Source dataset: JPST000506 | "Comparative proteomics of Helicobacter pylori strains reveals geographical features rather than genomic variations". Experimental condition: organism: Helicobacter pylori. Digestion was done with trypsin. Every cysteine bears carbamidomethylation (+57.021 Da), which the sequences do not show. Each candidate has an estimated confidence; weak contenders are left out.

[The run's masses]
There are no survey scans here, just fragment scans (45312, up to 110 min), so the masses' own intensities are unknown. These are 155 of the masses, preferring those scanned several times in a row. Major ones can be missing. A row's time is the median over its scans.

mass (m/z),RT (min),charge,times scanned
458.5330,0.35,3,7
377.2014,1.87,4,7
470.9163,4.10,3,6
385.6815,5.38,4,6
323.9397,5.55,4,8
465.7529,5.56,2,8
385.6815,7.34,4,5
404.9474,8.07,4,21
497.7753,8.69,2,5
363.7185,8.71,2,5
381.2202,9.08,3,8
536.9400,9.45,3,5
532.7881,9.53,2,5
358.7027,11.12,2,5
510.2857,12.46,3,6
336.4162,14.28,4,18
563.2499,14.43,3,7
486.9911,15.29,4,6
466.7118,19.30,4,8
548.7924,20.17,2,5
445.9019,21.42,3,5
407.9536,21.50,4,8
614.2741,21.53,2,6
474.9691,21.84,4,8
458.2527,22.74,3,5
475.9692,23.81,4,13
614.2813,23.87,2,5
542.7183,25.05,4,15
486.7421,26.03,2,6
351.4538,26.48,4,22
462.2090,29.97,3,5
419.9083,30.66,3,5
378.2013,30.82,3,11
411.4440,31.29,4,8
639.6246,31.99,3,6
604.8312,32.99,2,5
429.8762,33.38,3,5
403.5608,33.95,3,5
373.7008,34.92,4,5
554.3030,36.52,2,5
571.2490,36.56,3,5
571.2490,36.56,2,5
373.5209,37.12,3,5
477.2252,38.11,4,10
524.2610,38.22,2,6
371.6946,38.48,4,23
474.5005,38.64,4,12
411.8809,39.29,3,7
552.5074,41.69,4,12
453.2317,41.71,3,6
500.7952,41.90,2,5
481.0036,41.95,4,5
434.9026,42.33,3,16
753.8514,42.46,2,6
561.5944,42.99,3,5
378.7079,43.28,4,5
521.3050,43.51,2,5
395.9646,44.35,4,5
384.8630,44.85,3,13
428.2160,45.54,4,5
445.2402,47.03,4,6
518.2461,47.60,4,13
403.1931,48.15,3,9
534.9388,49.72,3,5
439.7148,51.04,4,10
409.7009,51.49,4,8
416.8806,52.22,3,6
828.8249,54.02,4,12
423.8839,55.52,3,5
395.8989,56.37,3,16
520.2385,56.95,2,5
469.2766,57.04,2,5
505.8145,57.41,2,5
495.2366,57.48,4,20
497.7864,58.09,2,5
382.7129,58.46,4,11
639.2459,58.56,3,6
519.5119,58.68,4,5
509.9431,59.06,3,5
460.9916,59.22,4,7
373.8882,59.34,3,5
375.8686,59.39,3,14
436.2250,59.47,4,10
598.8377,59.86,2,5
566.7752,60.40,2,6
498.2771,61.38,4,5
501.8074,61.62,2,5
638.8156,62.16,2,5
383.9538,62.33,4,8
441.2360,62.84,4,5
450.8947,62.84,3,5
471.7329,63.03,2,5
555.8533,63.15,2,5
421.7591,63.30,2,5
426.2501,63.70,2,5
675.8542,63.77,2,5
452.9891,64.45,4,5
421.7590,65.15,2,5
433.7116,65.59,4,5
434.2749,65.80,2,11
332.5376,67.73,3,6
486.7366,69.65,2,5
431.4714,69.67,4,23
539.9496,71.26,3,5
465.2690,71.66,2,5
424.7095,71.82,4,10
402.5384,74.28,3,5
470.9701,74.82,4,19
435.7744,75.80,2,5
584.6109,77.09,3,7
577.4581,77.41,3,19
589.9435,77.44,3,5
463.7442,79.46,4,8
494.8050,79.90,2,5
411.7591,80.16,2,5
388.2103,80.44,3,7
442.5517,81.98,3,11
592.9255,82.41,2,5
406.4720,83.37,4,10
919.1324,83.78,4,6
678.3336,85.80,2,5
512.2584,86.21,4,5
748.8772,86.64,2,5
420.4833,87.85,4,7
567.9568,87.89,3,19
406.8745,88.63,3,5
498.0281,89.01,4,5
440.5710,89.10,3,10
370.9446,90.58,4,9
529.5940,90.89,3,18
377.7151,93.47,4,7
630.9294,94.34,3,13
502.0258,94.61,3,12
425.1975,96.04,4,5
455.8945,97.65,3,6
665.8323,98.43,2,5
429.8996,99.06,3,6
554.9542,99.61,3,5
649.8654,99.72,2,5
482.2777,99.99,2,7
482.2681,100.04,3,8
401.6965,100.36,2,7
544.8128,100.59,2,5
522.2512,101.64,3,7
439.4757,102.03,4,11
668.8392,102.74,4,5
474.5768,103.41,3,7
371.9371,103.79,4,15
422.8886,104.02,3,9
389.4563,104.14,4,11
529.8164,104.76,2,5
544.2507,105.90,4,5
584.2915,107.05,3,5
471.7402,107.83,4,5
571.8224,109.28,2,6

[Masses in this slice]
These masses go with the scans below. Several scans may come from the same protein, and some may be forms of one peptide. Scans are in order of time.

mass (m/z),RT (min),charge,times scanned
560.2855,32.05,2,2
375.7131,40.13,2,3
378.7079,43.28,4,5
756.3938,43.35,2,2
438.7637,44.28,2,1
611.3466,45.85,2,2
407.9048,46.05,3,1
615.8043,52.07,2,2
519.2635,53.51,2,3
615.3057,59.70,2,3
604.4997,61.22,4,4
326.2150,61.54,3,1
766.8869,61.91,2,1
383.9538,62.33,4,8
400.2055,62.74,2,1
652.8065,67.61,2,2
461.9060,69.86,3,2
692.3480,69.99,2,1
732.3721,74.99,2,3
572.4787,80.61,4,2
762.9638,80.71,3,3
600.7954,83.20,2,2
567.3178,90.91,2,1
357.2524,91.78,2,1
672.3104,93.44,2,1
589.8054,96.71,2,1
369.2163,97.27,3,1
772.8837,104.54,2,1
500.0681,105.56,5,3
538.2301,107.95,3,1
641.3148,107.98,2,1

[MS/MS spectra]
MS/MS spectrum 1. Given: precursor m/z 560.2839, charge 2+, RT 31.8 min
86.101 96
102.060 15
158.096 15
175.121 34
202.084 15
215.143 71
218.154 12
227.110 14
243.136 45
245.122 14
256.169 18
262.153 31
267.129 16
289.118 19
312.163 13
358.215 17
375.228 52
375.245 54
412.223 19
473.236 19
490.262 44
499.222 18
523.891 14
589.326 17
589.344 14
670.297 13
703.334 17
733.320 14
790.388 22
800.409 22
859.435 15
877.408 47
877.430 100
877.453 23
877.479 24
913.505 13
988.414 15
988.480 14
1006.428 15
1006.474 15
Assignments: 175.121 y1 +R, 262.153 y2 +S, 375.228 y3 +L, 490.262 y4 +D, 589.326 y5 +V, 877.430 y8 +SSN, 1006.474 y9 +E, 243.136 b2 +LE, 245.122 y2-NH3, 358.215 y3-NH3, 473.236 y4-NH3, 859.435 y8-H2O, 988.480 y9-H2O, 215.143 a2
Candidates:
  LESSNVDLSR	confident
Protein: Flagellar hook protein FlgE (flgE, P50610)

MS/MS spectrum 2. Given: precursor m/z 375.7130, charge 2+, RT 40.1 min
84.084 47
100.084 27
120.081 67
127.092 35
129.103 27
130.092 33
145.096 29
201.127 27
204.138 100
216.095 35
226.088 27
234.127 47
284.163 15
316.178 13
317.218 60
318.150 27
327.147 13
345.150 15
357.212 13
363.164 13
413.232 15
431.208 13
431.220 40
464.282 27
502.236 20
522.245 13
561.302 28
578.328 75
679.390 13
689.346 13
Assignments: 204.138 y2 +GK, 317.218 y3 +L, 464.282 y4 +F, 578.328 y5 +N, 679.390 y6 +T, 129.103 y1-H2O, 561.302 y5-NH3, 145.096 a2, 363.164 int(TNF), 120.081 immonium F
Candidates:
  ATNFLGK	confident
Protein: Helicobacter outer membrane protein (HPATCC43504_01085, A0AAD1DB28)

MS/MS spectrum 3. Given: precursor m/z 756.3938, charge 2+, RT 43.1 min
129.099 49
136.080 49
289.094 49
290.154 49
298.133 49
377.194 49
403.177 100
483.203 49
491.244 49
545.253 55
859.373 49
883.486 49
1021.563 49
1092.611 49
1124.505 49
Assignments: 1021.563 y9, 1092.611 y10 +A, 491.244 b5, 1124.505 b11, 403.177 b4-NH3
Candidates:
  APNHAVSFNDAIKK	possible
Protein: Glutamate--tRNA ligase (gltX, A0A7K1P351), if the peptide is right

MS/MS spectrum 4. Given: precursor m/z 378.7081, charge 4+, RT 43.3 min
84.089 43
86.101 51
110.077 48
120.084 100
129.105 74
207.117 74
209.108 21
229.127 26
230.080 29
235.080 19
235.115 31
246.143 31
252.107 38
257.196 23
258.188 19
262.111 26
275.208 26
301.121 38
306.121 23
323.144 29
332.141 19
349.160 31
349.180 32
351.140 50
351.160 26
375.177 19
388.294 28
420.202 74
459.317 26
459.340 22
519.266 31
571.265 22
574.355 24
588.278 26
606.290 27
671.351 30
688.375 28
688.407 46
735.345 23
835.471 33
Assignments: 275.208 y2 +KK, 388.294 y3 +I, 574.355 y5 +DA, 688.407 y6 +N, 835.471 y7 +F, 420.202 b4, 257.196 y2-H2O
Candidates:
  APNHAVSFNDAIKK	probable
Protein: Glutamate--tRNA ligase (gltX, A0A7K1P351)

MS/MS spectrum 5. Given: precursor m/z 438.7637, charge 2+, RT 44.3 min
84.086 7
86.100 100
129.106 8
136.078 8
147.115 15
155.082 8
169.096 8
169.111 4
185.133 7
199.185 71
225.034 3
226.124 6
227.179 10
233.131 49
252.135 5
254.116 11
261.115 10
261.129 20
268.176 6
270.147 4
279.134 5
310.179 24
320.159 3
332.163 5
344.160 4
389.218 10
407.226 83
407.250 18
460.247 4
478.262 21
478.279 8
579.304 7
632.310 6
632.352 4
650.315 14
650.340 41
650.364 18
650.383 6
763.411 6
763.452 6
Assignments: 147.115 y1 +K, 310.179 y2 +Y, 407.226 y3 +P, 478.262 y4 +A, 579.304 y5 +T, 650.340 y6 +A, 227.179 b2 +LI, 389.218 y3-H2O, 632.352 y6-H2O, 136.078 immonium Y
Candidates:
  LIATAPYK	confident
Protein: Flagellar hook protein FlgE (flgE, P50610)

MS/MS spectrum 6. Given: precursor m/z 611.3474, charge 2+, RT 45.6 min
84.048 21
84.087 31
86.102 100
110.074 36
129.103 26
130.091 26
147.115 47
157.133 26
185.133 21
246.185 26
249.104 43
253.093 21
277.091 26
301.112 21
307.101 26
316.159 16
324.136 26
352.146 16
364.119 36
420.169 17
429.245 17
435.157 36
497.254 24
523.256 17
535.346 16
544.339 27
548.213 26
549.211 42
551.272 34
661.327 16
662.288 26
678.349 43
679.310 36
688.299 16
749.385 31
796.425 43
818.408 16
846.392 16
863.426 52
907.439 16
Assignments: 544.339 y5, 796.425 y7 +HD, 678.349 b6, 749.385 b7 +A, 863.426 b8 +N, 661.327 b6-NH3, 157.133 a2, 301.112 int(DAN)
Candidates:
  ALIQHDANIVK	confident
Protein: Flagellar hook protein FlgE (flgE, P50610)

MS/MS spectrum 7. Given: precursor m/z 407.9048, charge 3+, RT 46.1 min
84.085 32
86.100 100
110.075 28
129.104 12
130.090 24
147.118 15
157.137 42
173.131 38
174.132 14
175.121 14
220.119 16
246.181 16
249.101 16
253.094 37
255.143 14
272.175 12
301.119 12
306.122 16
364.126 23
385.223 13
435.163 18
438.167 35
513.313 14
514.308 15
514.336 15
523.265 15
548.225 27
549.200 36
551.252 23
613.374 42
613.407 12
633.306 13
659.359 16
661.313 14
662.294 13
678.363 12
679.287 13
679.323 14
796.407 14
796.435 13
Assignments: 246.181 y2 +VK, 796.435 y7, 678.363 b6
Candidates:
  ALIQHDANIVK	probable
Protein: Flagellar hook protein FlgE (flgE, P50610)

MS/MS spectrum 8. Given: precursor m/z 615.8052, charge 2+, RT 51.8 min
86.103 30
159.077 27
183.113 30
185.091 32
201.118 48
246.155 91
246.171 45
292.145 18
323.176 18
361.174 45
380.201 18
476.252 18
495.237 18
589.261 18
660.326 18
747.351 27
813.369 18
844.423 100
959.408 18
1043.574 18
Assignments: 246.155 y2 +AR, 660.326 y6, 747.351 y7 +S, 844.423 y8 +P, 183.113 b2-H2O, 159.077 int(SA), 185.091 int(PS)
Candidates:
  LSADPSAIN[Deamidated]DAR	likely
Protein: Helicobacter outer membrane protein (HPATCC43504_01085, A0AAD1DB28), if the peptide is right

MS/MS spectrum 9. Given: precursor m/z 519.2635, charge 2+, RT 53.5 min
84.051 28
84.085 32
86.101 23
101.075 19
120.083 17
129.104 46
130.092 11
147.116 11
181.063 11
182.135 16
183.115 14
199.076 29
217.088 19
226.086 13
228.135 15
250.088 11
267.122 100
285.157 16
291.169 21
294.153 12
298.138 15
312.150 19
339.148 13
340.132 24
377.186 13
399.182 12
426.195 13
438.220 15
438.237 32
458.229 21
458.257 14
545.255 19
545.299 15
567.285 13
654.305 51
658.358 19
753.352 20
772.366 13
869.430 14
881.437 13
Assignments: 291.169 y3 +GSK, 438.237 y4 +F, 567.285 y5 +E, 654.305 y6 +S, 377.186 y7++ +V, 881.437 y8 +Q, 285.157 b3 +GVQ, 129.104 a2, 120.083 immonium F
Candidates:
  GVQVSEFGSK	confident
Protein: Protein-export membrane protein SecF (secF, A0AB74KMZ8)

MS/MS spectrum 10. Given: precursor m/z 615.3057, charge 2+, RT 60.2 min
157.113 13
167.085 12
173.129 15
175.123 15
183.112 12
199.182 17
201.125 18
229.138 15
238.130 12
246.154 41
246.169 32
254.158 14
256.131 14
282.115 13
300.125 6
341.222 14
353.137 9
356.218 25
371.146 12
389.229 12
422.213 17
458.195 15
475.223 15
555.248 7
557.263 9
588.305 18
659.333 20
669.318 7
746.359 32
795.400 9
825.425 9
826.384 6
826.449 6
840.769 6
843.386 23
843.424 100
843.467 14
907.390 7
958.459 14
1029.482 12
Assignments: 246.154 y2 +AR, 475.223 y4 +ND, 588.305 y5 +I, 659.333 y6 +A, 746.359 y7 +S, 843.424 y8 +P, 422.213 y8++, 958.459 y9 +D, 1029.482 y10 +A, 201.125 b2 +LS, 458.195 y4-NH3, 825.425 y8-H2O, 826.384 y8-NH3, 183.112 b2-H2O, 173.129 a2
Candidates:
  LSADPSAINDAR	confident
Protein: Helicobacter outer membrane protein (HPATCC43504_01085, A0AAD1DB28)

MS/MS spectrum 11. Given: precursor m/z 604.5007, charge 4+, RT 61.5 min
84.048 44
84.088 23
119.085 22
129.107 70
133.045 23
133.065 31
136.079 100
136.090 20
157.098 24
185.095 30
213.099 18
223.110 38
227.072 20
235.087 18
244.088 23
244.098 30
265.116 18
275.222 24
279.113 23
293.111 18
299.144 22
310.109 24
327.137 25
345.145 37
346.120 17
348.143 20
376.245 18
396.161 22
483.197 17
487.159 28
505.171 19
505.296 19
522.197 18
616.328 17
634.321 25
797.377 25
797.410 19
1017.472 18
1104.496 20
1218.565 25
Assignments: 505.296 y4, 797.410 y6 +YE, 1017.472 y8 +GY, 1218.565 y10 +NS, 345.145 b3 +DQT, 505.171 b4 +C, 616.328 y5-H2O, 487.159 b4-H2O
Candidates:
  DQTCCGQPSYNSGYYEETKK	probable
Protein: (Fe-S)-binding protein (AA973_00690, A0A0J8H7M9)

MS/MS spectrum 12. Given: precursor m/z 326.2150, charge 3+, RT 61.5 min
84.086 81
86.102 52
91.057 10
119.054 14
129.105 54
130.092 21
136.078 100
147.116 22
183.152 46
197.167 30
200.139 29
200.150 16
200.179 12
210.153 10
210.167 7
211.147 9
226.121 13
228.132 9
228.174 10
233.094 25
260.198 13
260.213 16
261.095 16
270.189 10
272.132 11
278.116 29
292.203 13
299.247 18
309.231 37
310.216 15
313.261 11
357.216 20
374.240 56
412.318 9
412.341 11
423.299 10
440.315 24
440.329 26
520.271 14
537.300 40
Assignments: 260.198 y2 +IK, 374.240 y3 +N, 537.300 y4 +Y, 228.174 b2 +KV, 440.329 b4 +VL, 357.216 y3-NH3, 520.271 y4-NH3, 211.147 b2-NH3, 309.231 b3-H2O, 310.216 b3-NH3, 423.299 b4-NH3, 200.179 a2, 299.247 a3, 136.078 immonium Y
Candidates:
  KVVLYNIK	probable
Protein: (Fe-S)-binding protein (AA973_00690, A0A0J8H7M9)

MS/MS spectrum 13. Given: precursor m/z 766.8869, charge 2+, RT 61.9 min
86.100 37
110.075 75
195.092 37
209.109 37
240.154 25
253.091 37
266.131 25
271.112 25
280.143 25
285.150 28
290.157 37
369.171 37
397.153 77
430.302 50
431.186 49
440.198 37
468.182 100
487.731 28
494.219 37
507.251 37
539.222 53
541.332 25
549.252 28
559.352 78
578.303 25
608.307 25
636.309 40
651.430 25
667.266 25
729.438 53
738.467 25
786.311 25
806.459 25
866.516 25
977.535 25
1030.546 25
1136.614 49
Assignments: 430.302 y4, 559.352 y5 +E, 729.438 y7 +GI, 866.516 y8 +H, 397.153 b4, 468.182 b5 +A, 539.222 b6 +A, 431.186 b9++ +QHG, 487.731 b10++ +I, 541.332 y5-H2O, 977.535 y9-NH3, 280.143 int(HAA), 86.100 immonium L/I
Candidates:
  GSDHAAQHGIELGLK	confident
Protein: a variant or close relative of Helicobacter outer membrane protein (HPATCC43504_01085, A0AAD1DB28)

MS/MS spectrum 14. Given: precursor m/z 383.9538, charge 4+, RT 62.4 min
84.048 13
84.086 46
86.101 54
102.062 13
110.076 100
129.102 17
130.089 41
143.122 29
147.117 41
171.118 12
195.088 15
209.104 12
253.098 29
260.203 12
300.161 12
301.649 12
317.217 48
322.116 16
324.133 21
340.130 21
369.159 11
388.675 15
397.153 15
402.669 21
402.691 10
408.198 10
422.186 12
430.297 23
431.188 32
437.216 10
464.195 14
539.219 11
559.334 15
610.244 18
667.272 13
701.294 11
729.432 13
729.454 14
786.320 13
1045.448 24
Same neutral mass as scan 13, in a different charge state. The peaks in common include that scan's b4, b6, b9++, y4 and y7.
Assignments: 317.217 y3 +GLK, 430.297 y4 +L, 729.454 y7 +GIE, 397.153 b4, 539.219 b6 +AA, 667.272 b7 +Q, 402.669 b8++ +H, 431.188 b9++ +G, 129.102 y1-H2O, 786.320 b8-H2O, 422.186 b9-H2O++, 408.198 int(HAAQ)
Candidates:
  GSDHAAQHGIELGLK	confident
Protein: a variant or close relative of Helicobacter outer membrane protein (HPATCC43504_01085, A0AAD1DB28)

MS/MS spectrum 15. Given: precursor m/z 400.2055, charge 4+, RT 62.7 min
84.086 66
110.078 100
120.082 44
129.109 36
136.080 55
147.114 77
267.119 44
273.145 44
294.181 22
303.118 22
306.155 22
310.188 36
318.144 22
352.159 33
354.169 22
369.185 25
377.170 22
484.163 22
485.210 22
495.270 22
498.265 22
Assignments: no assignments
Candidates: no reliable match

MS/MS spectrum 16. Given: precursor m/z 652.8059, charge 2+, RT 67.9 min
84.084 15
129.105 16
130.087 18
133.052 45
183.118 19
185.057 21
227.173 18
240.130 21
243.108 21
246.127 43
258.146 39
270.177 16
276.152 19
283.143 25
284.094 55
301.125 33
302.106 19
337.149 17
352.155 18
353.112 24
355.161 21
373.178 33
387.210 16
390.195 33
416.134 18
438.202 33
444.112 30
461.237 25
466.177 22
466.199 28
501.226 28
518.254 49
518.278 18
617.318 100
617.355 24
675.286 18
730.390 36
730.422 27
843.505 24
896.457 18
Assignments: 276.152 y2 +EK, 390.195 y3 +N, 461.237 y4 +A, 518.254 y5 +G, 617.318 y6 +V, 730.422 y7 +I, 843.505 y8 +L, 130.087 y1-NH3, 258.146 y2-H2O, 373.178 y3-NH3, 501.226 y5-NH3, 444.112 b4-H2O, 243.108 int(GAN), 270.177 int(IVG)
Candidates:
  EGDCLIVGANEK	confident
Protein: a variant or close relative of Proline--tRNA ligase (proS, P56124)

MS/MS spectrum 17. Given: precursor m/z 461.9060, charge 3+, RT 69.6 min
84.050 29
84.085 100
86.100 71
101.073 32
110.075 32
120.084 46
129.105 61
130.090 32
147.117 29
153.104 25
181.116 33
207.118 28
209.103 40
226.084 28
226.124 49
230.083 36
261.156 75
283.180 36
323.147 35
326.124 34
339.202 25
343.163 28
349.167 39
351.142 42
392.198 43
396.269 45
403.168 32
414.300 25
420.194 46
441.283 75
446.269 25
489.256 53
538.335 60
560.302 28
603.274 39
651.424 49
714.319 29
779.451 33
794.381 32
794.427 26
Assignments: 446.269 y4, 560.302 y5 +N, 420.194 b4, 403.168 b4-NH3, 120.084 immonium F
Candidates:
  APNHAVSFNDAIK	probable
Protein: Glutamate--tRNA ligase (gltX, A0A7K1P351)

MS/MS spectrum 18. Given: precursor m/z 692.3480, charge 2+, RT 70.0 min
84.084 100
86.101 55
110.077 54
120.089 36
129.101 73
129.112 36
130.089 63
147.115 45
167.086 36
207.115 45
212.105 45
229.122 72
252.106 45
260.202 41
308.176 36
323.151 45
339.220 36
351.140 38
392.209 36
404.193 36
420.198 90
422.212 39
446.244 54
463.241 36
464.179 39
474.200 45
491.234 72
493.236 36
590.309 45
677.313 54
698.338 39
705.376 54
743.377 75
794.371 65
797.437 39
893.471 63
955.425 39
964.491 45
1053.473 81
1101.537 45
Assignments: 147.115 y1 +K, 260.202 y2 +I, 893.471 y8, 964.491 y9 +A, 420.198 b4, 491.234 b5 +A, 590.309 b6 +V, 1053.473 b10, 129.101 y1-H2O, 404.193 b8-NH3++, 463.241 a5, 422.212 int(NHAV), 464.179 int(SFND)
Candidates:
  APNHAVSFNDAIK	confident
Protein: Glutamate--tRNA ligase (gltX, A0A7K1P351)

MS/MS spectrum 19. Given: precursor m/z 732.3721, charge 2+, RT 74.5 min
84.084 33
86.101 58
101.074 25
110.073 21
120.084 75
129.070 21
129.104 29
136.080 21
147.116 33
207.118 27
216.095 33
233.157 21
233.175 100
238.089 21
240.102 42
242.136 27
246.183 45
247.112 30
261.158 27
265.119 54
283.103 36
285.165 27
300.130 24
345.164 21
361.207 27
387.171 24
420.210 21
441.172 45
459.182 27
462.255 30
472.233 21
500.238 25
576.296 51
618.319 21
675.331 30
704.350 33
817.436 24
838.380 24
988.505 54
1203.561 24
Assignments: 246.183 y2 +VK, 361.207 y3 +D, 462.255 y4 +T, 576.296 y5 +N, 704.350 y6 +Q, 817.436 y7 +I, 988.505 y9 +GN, 261.158 b2 +IF, 300.130 int(QGN), 459.182 int(QNTD)
Candidates:
  IFSQGNIQNTDVK	confident
Protein: Flagellar hook protein FlgE (flgE, P50610)

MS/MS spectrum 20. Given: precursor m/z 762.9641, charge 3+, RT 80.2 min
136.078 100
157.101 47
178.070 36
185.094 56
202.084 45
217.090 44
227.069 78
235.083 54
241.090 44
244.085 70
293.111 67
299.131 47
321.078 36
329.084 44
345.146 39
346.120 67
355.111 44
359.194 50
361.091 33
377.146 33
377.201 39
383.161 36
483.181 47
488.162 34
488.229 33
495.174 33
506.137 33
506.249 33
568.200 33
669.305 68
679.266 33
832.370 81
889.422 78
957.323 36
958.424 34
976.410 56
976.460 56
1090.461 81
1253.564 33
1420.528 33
Against scan 11, this peptide measures about 128.10 Da lighter. The peaks in common include that scan's b3. Shifted by that mass: scan 11's y4 to 377.201 (y3 here), y6 to 669.305 (y5 here), y10 to 1090.461 (y9 here).
Assignments: 377.201 y3 +ETK, 506.249 y4 +E, 669.305 y5 +Y, 832.370 y6 +Y, 976.410 y8 +SG, 1090.461 y9 +N, 345.146 b3 +DQT, 359.194 y3-H2O, 488.229 y4-H2O, 958.424 y8-H2O, 227.069 b2-NH3, 136.078 immonium Y
Candidates:
  DQTCCGQPSYNSGYYEETK	probable
Protein: (Fe-S)-binding protein (AA973_00690, A0A0J8H7M9)

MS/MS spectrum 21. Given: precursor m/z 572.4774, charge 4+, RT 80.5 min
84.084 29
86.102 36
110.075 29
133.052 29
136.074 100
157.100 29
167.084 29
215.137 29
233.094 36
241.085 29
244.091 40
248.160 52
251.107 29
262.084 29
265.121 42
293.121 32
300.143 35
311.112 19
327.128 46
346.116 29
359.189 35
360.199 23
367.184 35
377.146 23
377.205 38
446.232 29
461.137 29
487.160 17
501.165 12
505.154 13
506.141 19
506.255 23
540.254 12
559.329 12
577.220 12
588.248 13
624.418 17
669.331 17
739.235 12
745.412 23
Assignments: 248.160 y2 +TK, 377.205 y3 +E, 506.255 y4 +E, 244.091 b2 +DQ, 359.189 y3-H2O, 327.128 b3-H2O, 487.160 b4-H2O, 346.116 int(CGQ), 136.074 immonium Y
Candidates:
  DQTCCGQPSYNSGYYEETK	possible
Protein: (Fe-S)-binding protein (AA973_00690, A0A0J8H7M9), if the peptide is right

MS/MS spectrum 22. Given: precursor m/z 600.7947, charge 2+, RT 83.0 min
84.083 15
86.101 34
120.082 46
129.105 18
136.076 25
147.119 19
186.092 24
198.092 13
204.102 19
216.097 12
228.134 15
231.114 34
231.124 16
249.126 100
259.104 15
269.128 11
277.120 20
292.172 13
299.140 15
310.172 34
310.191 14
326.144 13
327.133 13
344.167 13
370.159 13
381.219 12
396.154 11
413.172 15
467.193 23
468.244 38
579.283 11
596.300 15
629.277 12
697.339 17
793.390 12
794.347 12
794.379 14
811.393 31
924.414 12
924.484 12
Assignments: 310.172 y2 +YK, 381.219 y3 +A, 468.244 y4 +S, 596.300 y5 +Q, 697.339 y6 +T, 811.393 y7 +N, 924.484 y8 +L, 277.120 b2 +EF, 579.283 y5-NH3, 793.390 y7-H2O, 794.379 y7-NH3, 259.104 b2-H2O, 249.126 a2, 216.097 int(NT), 228.134 int(LN), 120.082 immonium F, 136.076 immonium Y
Candidates:
  EFLNTQSAYK	confident
Protein: Proline--tRNA ligase (proS, P56124)

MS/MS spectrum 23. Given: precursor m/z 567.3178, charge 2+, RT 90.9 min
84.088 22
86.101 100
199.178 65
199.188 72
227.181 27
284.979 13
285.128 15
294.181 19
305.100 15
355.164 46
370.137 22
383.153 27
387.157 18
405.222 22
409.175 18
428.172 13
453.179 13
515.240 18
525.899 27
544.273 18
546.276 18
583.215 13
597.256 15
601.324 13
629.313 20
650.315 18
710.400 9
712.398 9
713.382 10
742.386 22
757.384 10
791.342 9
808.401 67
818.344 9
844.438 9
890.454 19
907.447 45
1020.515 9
Assignments: 294.181 y2 +FK, 650.315 y5 +NNQ, 808.401 y7 +SA, 907.447 y8 +V, 712.398 b7, 890.454 y8-NH3, 199.178 a2
Candidates:
  LLVSANNQFK	confident
Protein: Outer membrane beta-barrel protein (HGK51_02000, A0ABD7CB85)

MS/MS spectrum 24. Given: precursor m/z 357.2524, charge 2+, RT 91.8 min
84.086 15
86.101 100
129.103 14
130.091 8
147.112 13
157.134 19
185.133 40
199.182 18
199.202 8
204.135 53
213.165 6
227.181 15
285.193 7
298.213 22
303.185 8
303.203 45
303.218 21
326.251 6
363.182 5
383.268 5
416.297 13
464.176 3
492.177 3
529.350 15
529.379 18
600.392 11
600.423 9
Assignments: 147.112 y1 +K, 204.135 y2 +G, 303.203 y3 +V, 529.379 y5 +LI, 298.213 b3 +LAL, 129.103 y1-H2O, 285.193 y3-H2O, 157.134 a2, 383.268 int(LIVG)
Candidates:
  LALIVGK	confident
Protein: a variant or close relative of Proline--tRNA ligase (proS, P56124)

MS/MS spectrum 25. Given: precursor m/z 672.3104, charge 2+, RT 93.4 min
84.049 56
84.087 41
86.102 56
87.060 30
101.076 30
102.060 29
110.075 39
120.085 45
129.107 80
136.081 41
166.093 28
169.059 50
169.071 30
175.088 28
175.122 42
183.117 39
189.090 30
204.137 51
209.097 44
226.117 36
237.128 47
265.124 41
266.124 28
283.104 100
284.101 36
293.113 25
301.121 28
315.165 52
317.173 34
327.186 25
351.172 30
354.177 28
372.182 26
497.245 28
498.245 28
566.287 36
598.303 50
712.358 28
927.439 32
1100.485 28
Assignments: 175.122 y1 +R, 566.287 y4 +YID, 1100.485 y8, 226.117 b2-H2O
Candidates:
  DKFEEEYIDR	probable
Protein: Outer membrane beta-barrel protein (HGK51_02000, A0ABD7CB85)

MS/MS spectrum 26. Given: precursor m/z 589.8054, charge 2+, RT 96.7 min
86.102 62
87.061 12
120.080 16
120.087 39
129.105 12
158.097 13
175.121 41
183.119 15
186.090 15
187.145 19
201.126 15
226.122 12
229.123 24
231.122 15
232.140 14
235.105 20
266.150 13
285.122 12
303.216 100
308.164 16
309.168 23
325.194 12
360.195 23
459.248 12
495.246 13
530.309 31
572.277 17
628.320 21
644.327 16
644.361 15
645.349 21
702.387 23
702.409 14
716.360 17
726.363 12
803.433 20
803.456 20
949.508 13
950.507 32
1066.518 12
Assignments: 175.121 y1 +R, 303.216 y2 +K, 702.387 y6, 803.433 y7 +T, 950.507 y8 +F, 572.277 y5-NH3, 201.126 a2, 120.080 immonium F
Candidates:
  LDFTINGDKR	confident
Protein: Helicobacter outer membrane protein (HPATCC43504_01085, A0AAD1DB28)

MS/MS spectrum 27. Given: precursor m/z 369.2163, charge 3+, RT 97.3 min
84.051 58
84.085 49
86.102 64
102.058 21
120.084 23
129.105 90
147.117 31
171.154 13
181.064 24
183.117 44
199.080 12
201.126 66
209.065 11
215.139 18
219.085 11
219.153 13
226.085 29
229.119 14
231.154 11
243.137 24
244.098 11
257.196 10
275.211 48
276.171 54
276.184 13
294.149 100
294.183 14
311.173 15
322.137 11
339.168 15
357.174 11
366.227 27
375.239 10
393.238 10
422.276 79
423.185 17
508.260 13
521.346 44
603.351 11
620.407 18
Assignments: 275.211 y2 +KK, 422.276 y3 +F, 521.346 y4 +V, 620.407 y5 +V, 375.239 y6++ +E, 357.174 b3 +ENL, 257.196 y2-H2O, 366.227 y6-H2O++, 226.085 b2-H2O, 339.168 b3-H2O, 120.084 immonium F
Candidates:
  ENLEVVFKK	confident
Protein: (Fe-S)-binding protein (AA973_00690, A0A0J8H7M9)

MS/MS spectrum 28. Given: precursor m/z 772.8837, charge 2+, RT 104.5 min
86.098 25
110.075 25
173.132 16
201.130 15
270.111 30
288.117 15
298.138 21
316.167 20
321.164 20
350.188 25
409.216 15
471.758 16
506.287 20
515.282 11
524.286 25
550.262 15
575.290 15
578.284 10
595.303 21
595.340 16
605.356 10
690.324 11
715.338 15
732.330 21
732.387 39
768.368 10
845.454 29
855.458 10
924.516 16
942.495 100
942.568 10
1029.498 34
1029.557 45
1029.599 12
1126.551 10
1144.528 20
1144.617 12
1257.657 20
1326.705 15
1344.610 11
Assignments: 524.286 y4, 732.387 y6 +HA, 845.454 y7 +I, 471.758 y8++ +P, 1029.557 y9 +S, 515.282 y9++, 1257.657 y11 +LD, 288.117 b3 +EAS, 578.284 y5-NH3, 715.338 y6-NH3, 924.516 y8-H2O, 1126.551 y10-H2O, 1326.705 y12-H2O, 270.111 b3-H2O, 595.303 b12-H2O++, 86.098 immonium L/I
Candidates:
  EASLDSPIHASVYR	probable
Protein: Class II aldolase/adducin N-terminal domain-containing protein (C2842_00600, A0AAN1K363)

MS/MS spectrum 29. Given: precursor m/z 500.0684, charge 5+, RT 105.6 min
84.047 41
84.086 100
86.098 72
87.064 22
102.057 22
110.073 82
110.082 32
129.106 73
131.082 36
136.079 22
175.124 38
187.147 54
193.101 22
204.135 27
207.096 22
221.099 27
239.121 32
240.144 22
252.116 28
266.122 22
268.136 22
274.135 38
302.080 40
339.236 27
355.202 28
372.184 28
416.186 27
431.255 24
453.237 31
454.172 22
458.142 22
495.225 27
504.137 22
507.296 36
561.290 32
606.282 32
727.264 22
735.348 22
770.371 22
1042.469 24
Assignments: no assignments
Candidates: unidentified

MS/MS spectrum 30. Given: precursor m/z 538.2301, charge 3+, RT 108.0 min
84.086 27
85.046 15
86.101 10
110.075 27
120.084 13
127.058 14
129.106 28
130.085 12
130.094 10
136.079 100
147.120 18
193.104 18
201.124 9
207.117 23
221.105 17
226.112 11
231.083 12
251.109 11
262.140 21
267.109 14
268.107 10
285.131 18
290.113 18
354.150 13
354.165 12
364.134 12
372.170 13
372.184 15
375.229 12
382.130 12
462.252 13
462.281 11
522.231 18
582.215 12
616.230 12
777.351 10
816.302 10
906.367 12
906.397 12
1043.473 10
Assignments: 262.140 y2 +DK, 375.229 y3 +L, 462.252 y4 +S, 777.351 y7 +DAE, 906.397 y8 +E, 1043.473 y9 +H, 522.231 y9++, 354.150 b6++, 130.085 y1-NH3
Candidates:
  DGYSFHEDAESLDK	probable
Protein: Proline--tRNA ligase (proS, P56124)

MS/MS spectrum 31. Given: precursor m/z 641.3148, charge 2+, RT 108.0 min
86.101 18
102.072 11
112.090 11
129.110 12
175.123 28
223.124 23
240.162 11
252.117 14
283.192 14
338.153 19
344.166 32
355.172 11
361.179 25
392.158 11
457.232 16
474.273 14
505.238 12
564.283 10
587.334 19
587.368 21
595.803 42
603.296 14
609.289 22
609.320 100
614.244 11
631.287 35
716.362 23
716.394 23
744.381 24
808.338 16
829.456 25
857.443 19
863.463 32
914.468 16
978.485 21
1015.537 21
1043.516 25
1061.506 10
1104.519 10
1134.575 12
Assignments: 361.179 y3 +GER, 474.273 y4 +I, 716.394 y6 +EL, 863.463 y7 +F, 1134.575 y9 +RD, 978.485 b8, 457.232 y4-NH3, 355.172 b3-CH4SO, 631.287 b5-CH4SO, 914.468 b8-CH4SO, 1043.516 b9-CH4SO, 609.320 precursor-CH4SO++
Candidates:
  M[Oxidation]RDFELIGER	confident
Protein: Proline--tRNA ligase (proS, P56124)

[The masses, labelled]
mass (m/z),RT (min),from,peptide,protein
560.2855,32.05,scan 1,LESSNVDLSR,flgE
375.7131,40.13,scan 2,ATNFLGK,Helicobacter outer membrane protein (A0AAD1DB28)
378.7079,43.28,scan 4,APNHAVSFNDAIKK,gltX
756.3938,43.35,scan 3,APNHAVSFNDAIKK (uncertain),"gltX, if the peptide is right"
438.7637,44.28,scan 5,LIATAPYK,flgE
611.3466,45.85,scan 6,ALIQHDANIVK,flgE
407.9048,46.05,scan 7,ALIQHDANIVK,flgE
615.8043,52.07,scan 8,LSADPSAIN[Deamidated]DAR (uncertain),"Helicobacter outer membrane protein (A0AAD1DB28), if the peptide is right"
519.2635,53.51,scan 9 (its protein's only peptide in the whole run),GVQVSEFGSK,secF (rests on one peptide)
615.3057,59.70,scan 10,LSADPSAINDAR,Helicobacter outer membrane protein (A0AAD1DB28)
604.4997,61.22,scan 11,DQTCCGQPSYNSGYYEETKK,(Fe-S)-binding protein (A0A0J8H7M9)
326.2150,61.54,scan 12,KVVLYNIK,(Fe-S)-binding protein (A0A0J8H7M9)
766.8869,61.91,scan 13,GSDHAAQHGIELGLK,a variant or close relative of Helicobacter outer membrane protein (A0AAD1DB28)
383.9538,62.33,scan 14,GSDHAAQHGIELGLK,a variant or close relative of Helicobacter outer membrane protein (A0AAD1DB28)
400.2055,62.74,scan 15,unassigned,-
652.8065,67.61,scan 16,EGDCLIVGANEK,a variant or close relative of proS
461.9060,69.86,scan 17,APNHAVSFNDAIK,gltX
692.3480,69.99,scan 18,APNHAVSFNDAIK,gltX
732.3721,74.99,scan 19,IFSQGNIQNTDVK,flgE
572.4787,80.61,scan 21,DQTCCGQPSYNSGYYEETK (uncertain),"(Fe-S)-binding protein (A0A0J8H7M9), if the peptide is right"
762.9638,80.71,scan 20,DQTCCGQPSYNSGYYEETK,(Fe-S)-binding protein (A0A0J8H7M9)
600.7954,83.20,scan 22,EFLNTQSAYK,proS
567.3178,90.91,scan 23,LLVSANNQFK,Outer membrane beta-barrel protein (A0ABD7CB85)
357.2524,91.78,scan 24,LALIVGK,a variant or close relative of proS
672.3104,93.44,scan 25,DKFEEEYIDR,Outer membrane beta-barrel protein (A0ABD7CB85)
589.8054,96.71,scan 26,LDFTINGDKR,Helicobacter outer membrane protein (A0AAD1DB28)
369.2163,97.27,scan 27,ENLEVVFKK,(Fe-S)-binding protein (A0A0J8H7M9)
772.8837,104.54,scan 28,EASLDSPIHASVYR,Class II aldolase/adducin N-terminal domain-containing protein (A0AAN1K363)
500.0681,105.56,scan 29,unassigned,-
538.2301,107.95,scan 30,DGYSFHEDAESLDK,proS
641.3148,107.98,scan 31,M[Oxidation]RDFELIGER,proS

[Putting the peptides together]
- Scans 1, 5, 6, 7 and 19: 4 peptides of Flagellar hook protein FlgE (flgE, P50610). These scans cover residues 50-57, 80-92, 385-395 and 675-684 of its 718 residues.
- Scans 2, 10, 13, 14 and 26: 4 peptides of Helicobacter outer membrane protein (HPATCC43504_01085, A0AAD1DB28) or of its close relatives. Scan 8 may belong here too.
- Scans 4, 17 and 18: 2 peptides of Glutamate--tRNA ligase (gltX, A0A7K1P351). These scans cover residues 138-151 of its 439 residues. Scan 3 may belong here too.
- Scans 11, 12, 20 and 27: 4 peptides of (Fe-S)-binding protein (AA973_00690, A0A0J8H7M9). These scans cover residues 29-64 of its 242 residues. Scan 21 may belong here too.
- Scans 16, 22, 24, 30 and 31: 5 peptides of Proline--tRNA ligase (proS, P56124) or of its close relatives.
- Scans 23 and 25: 2 peptides of Outer membrane beta-barrel protein (HGK51_02000, A0ABD7CB85). These scans cover residues 56-65 and 292-301 of its 314 residues.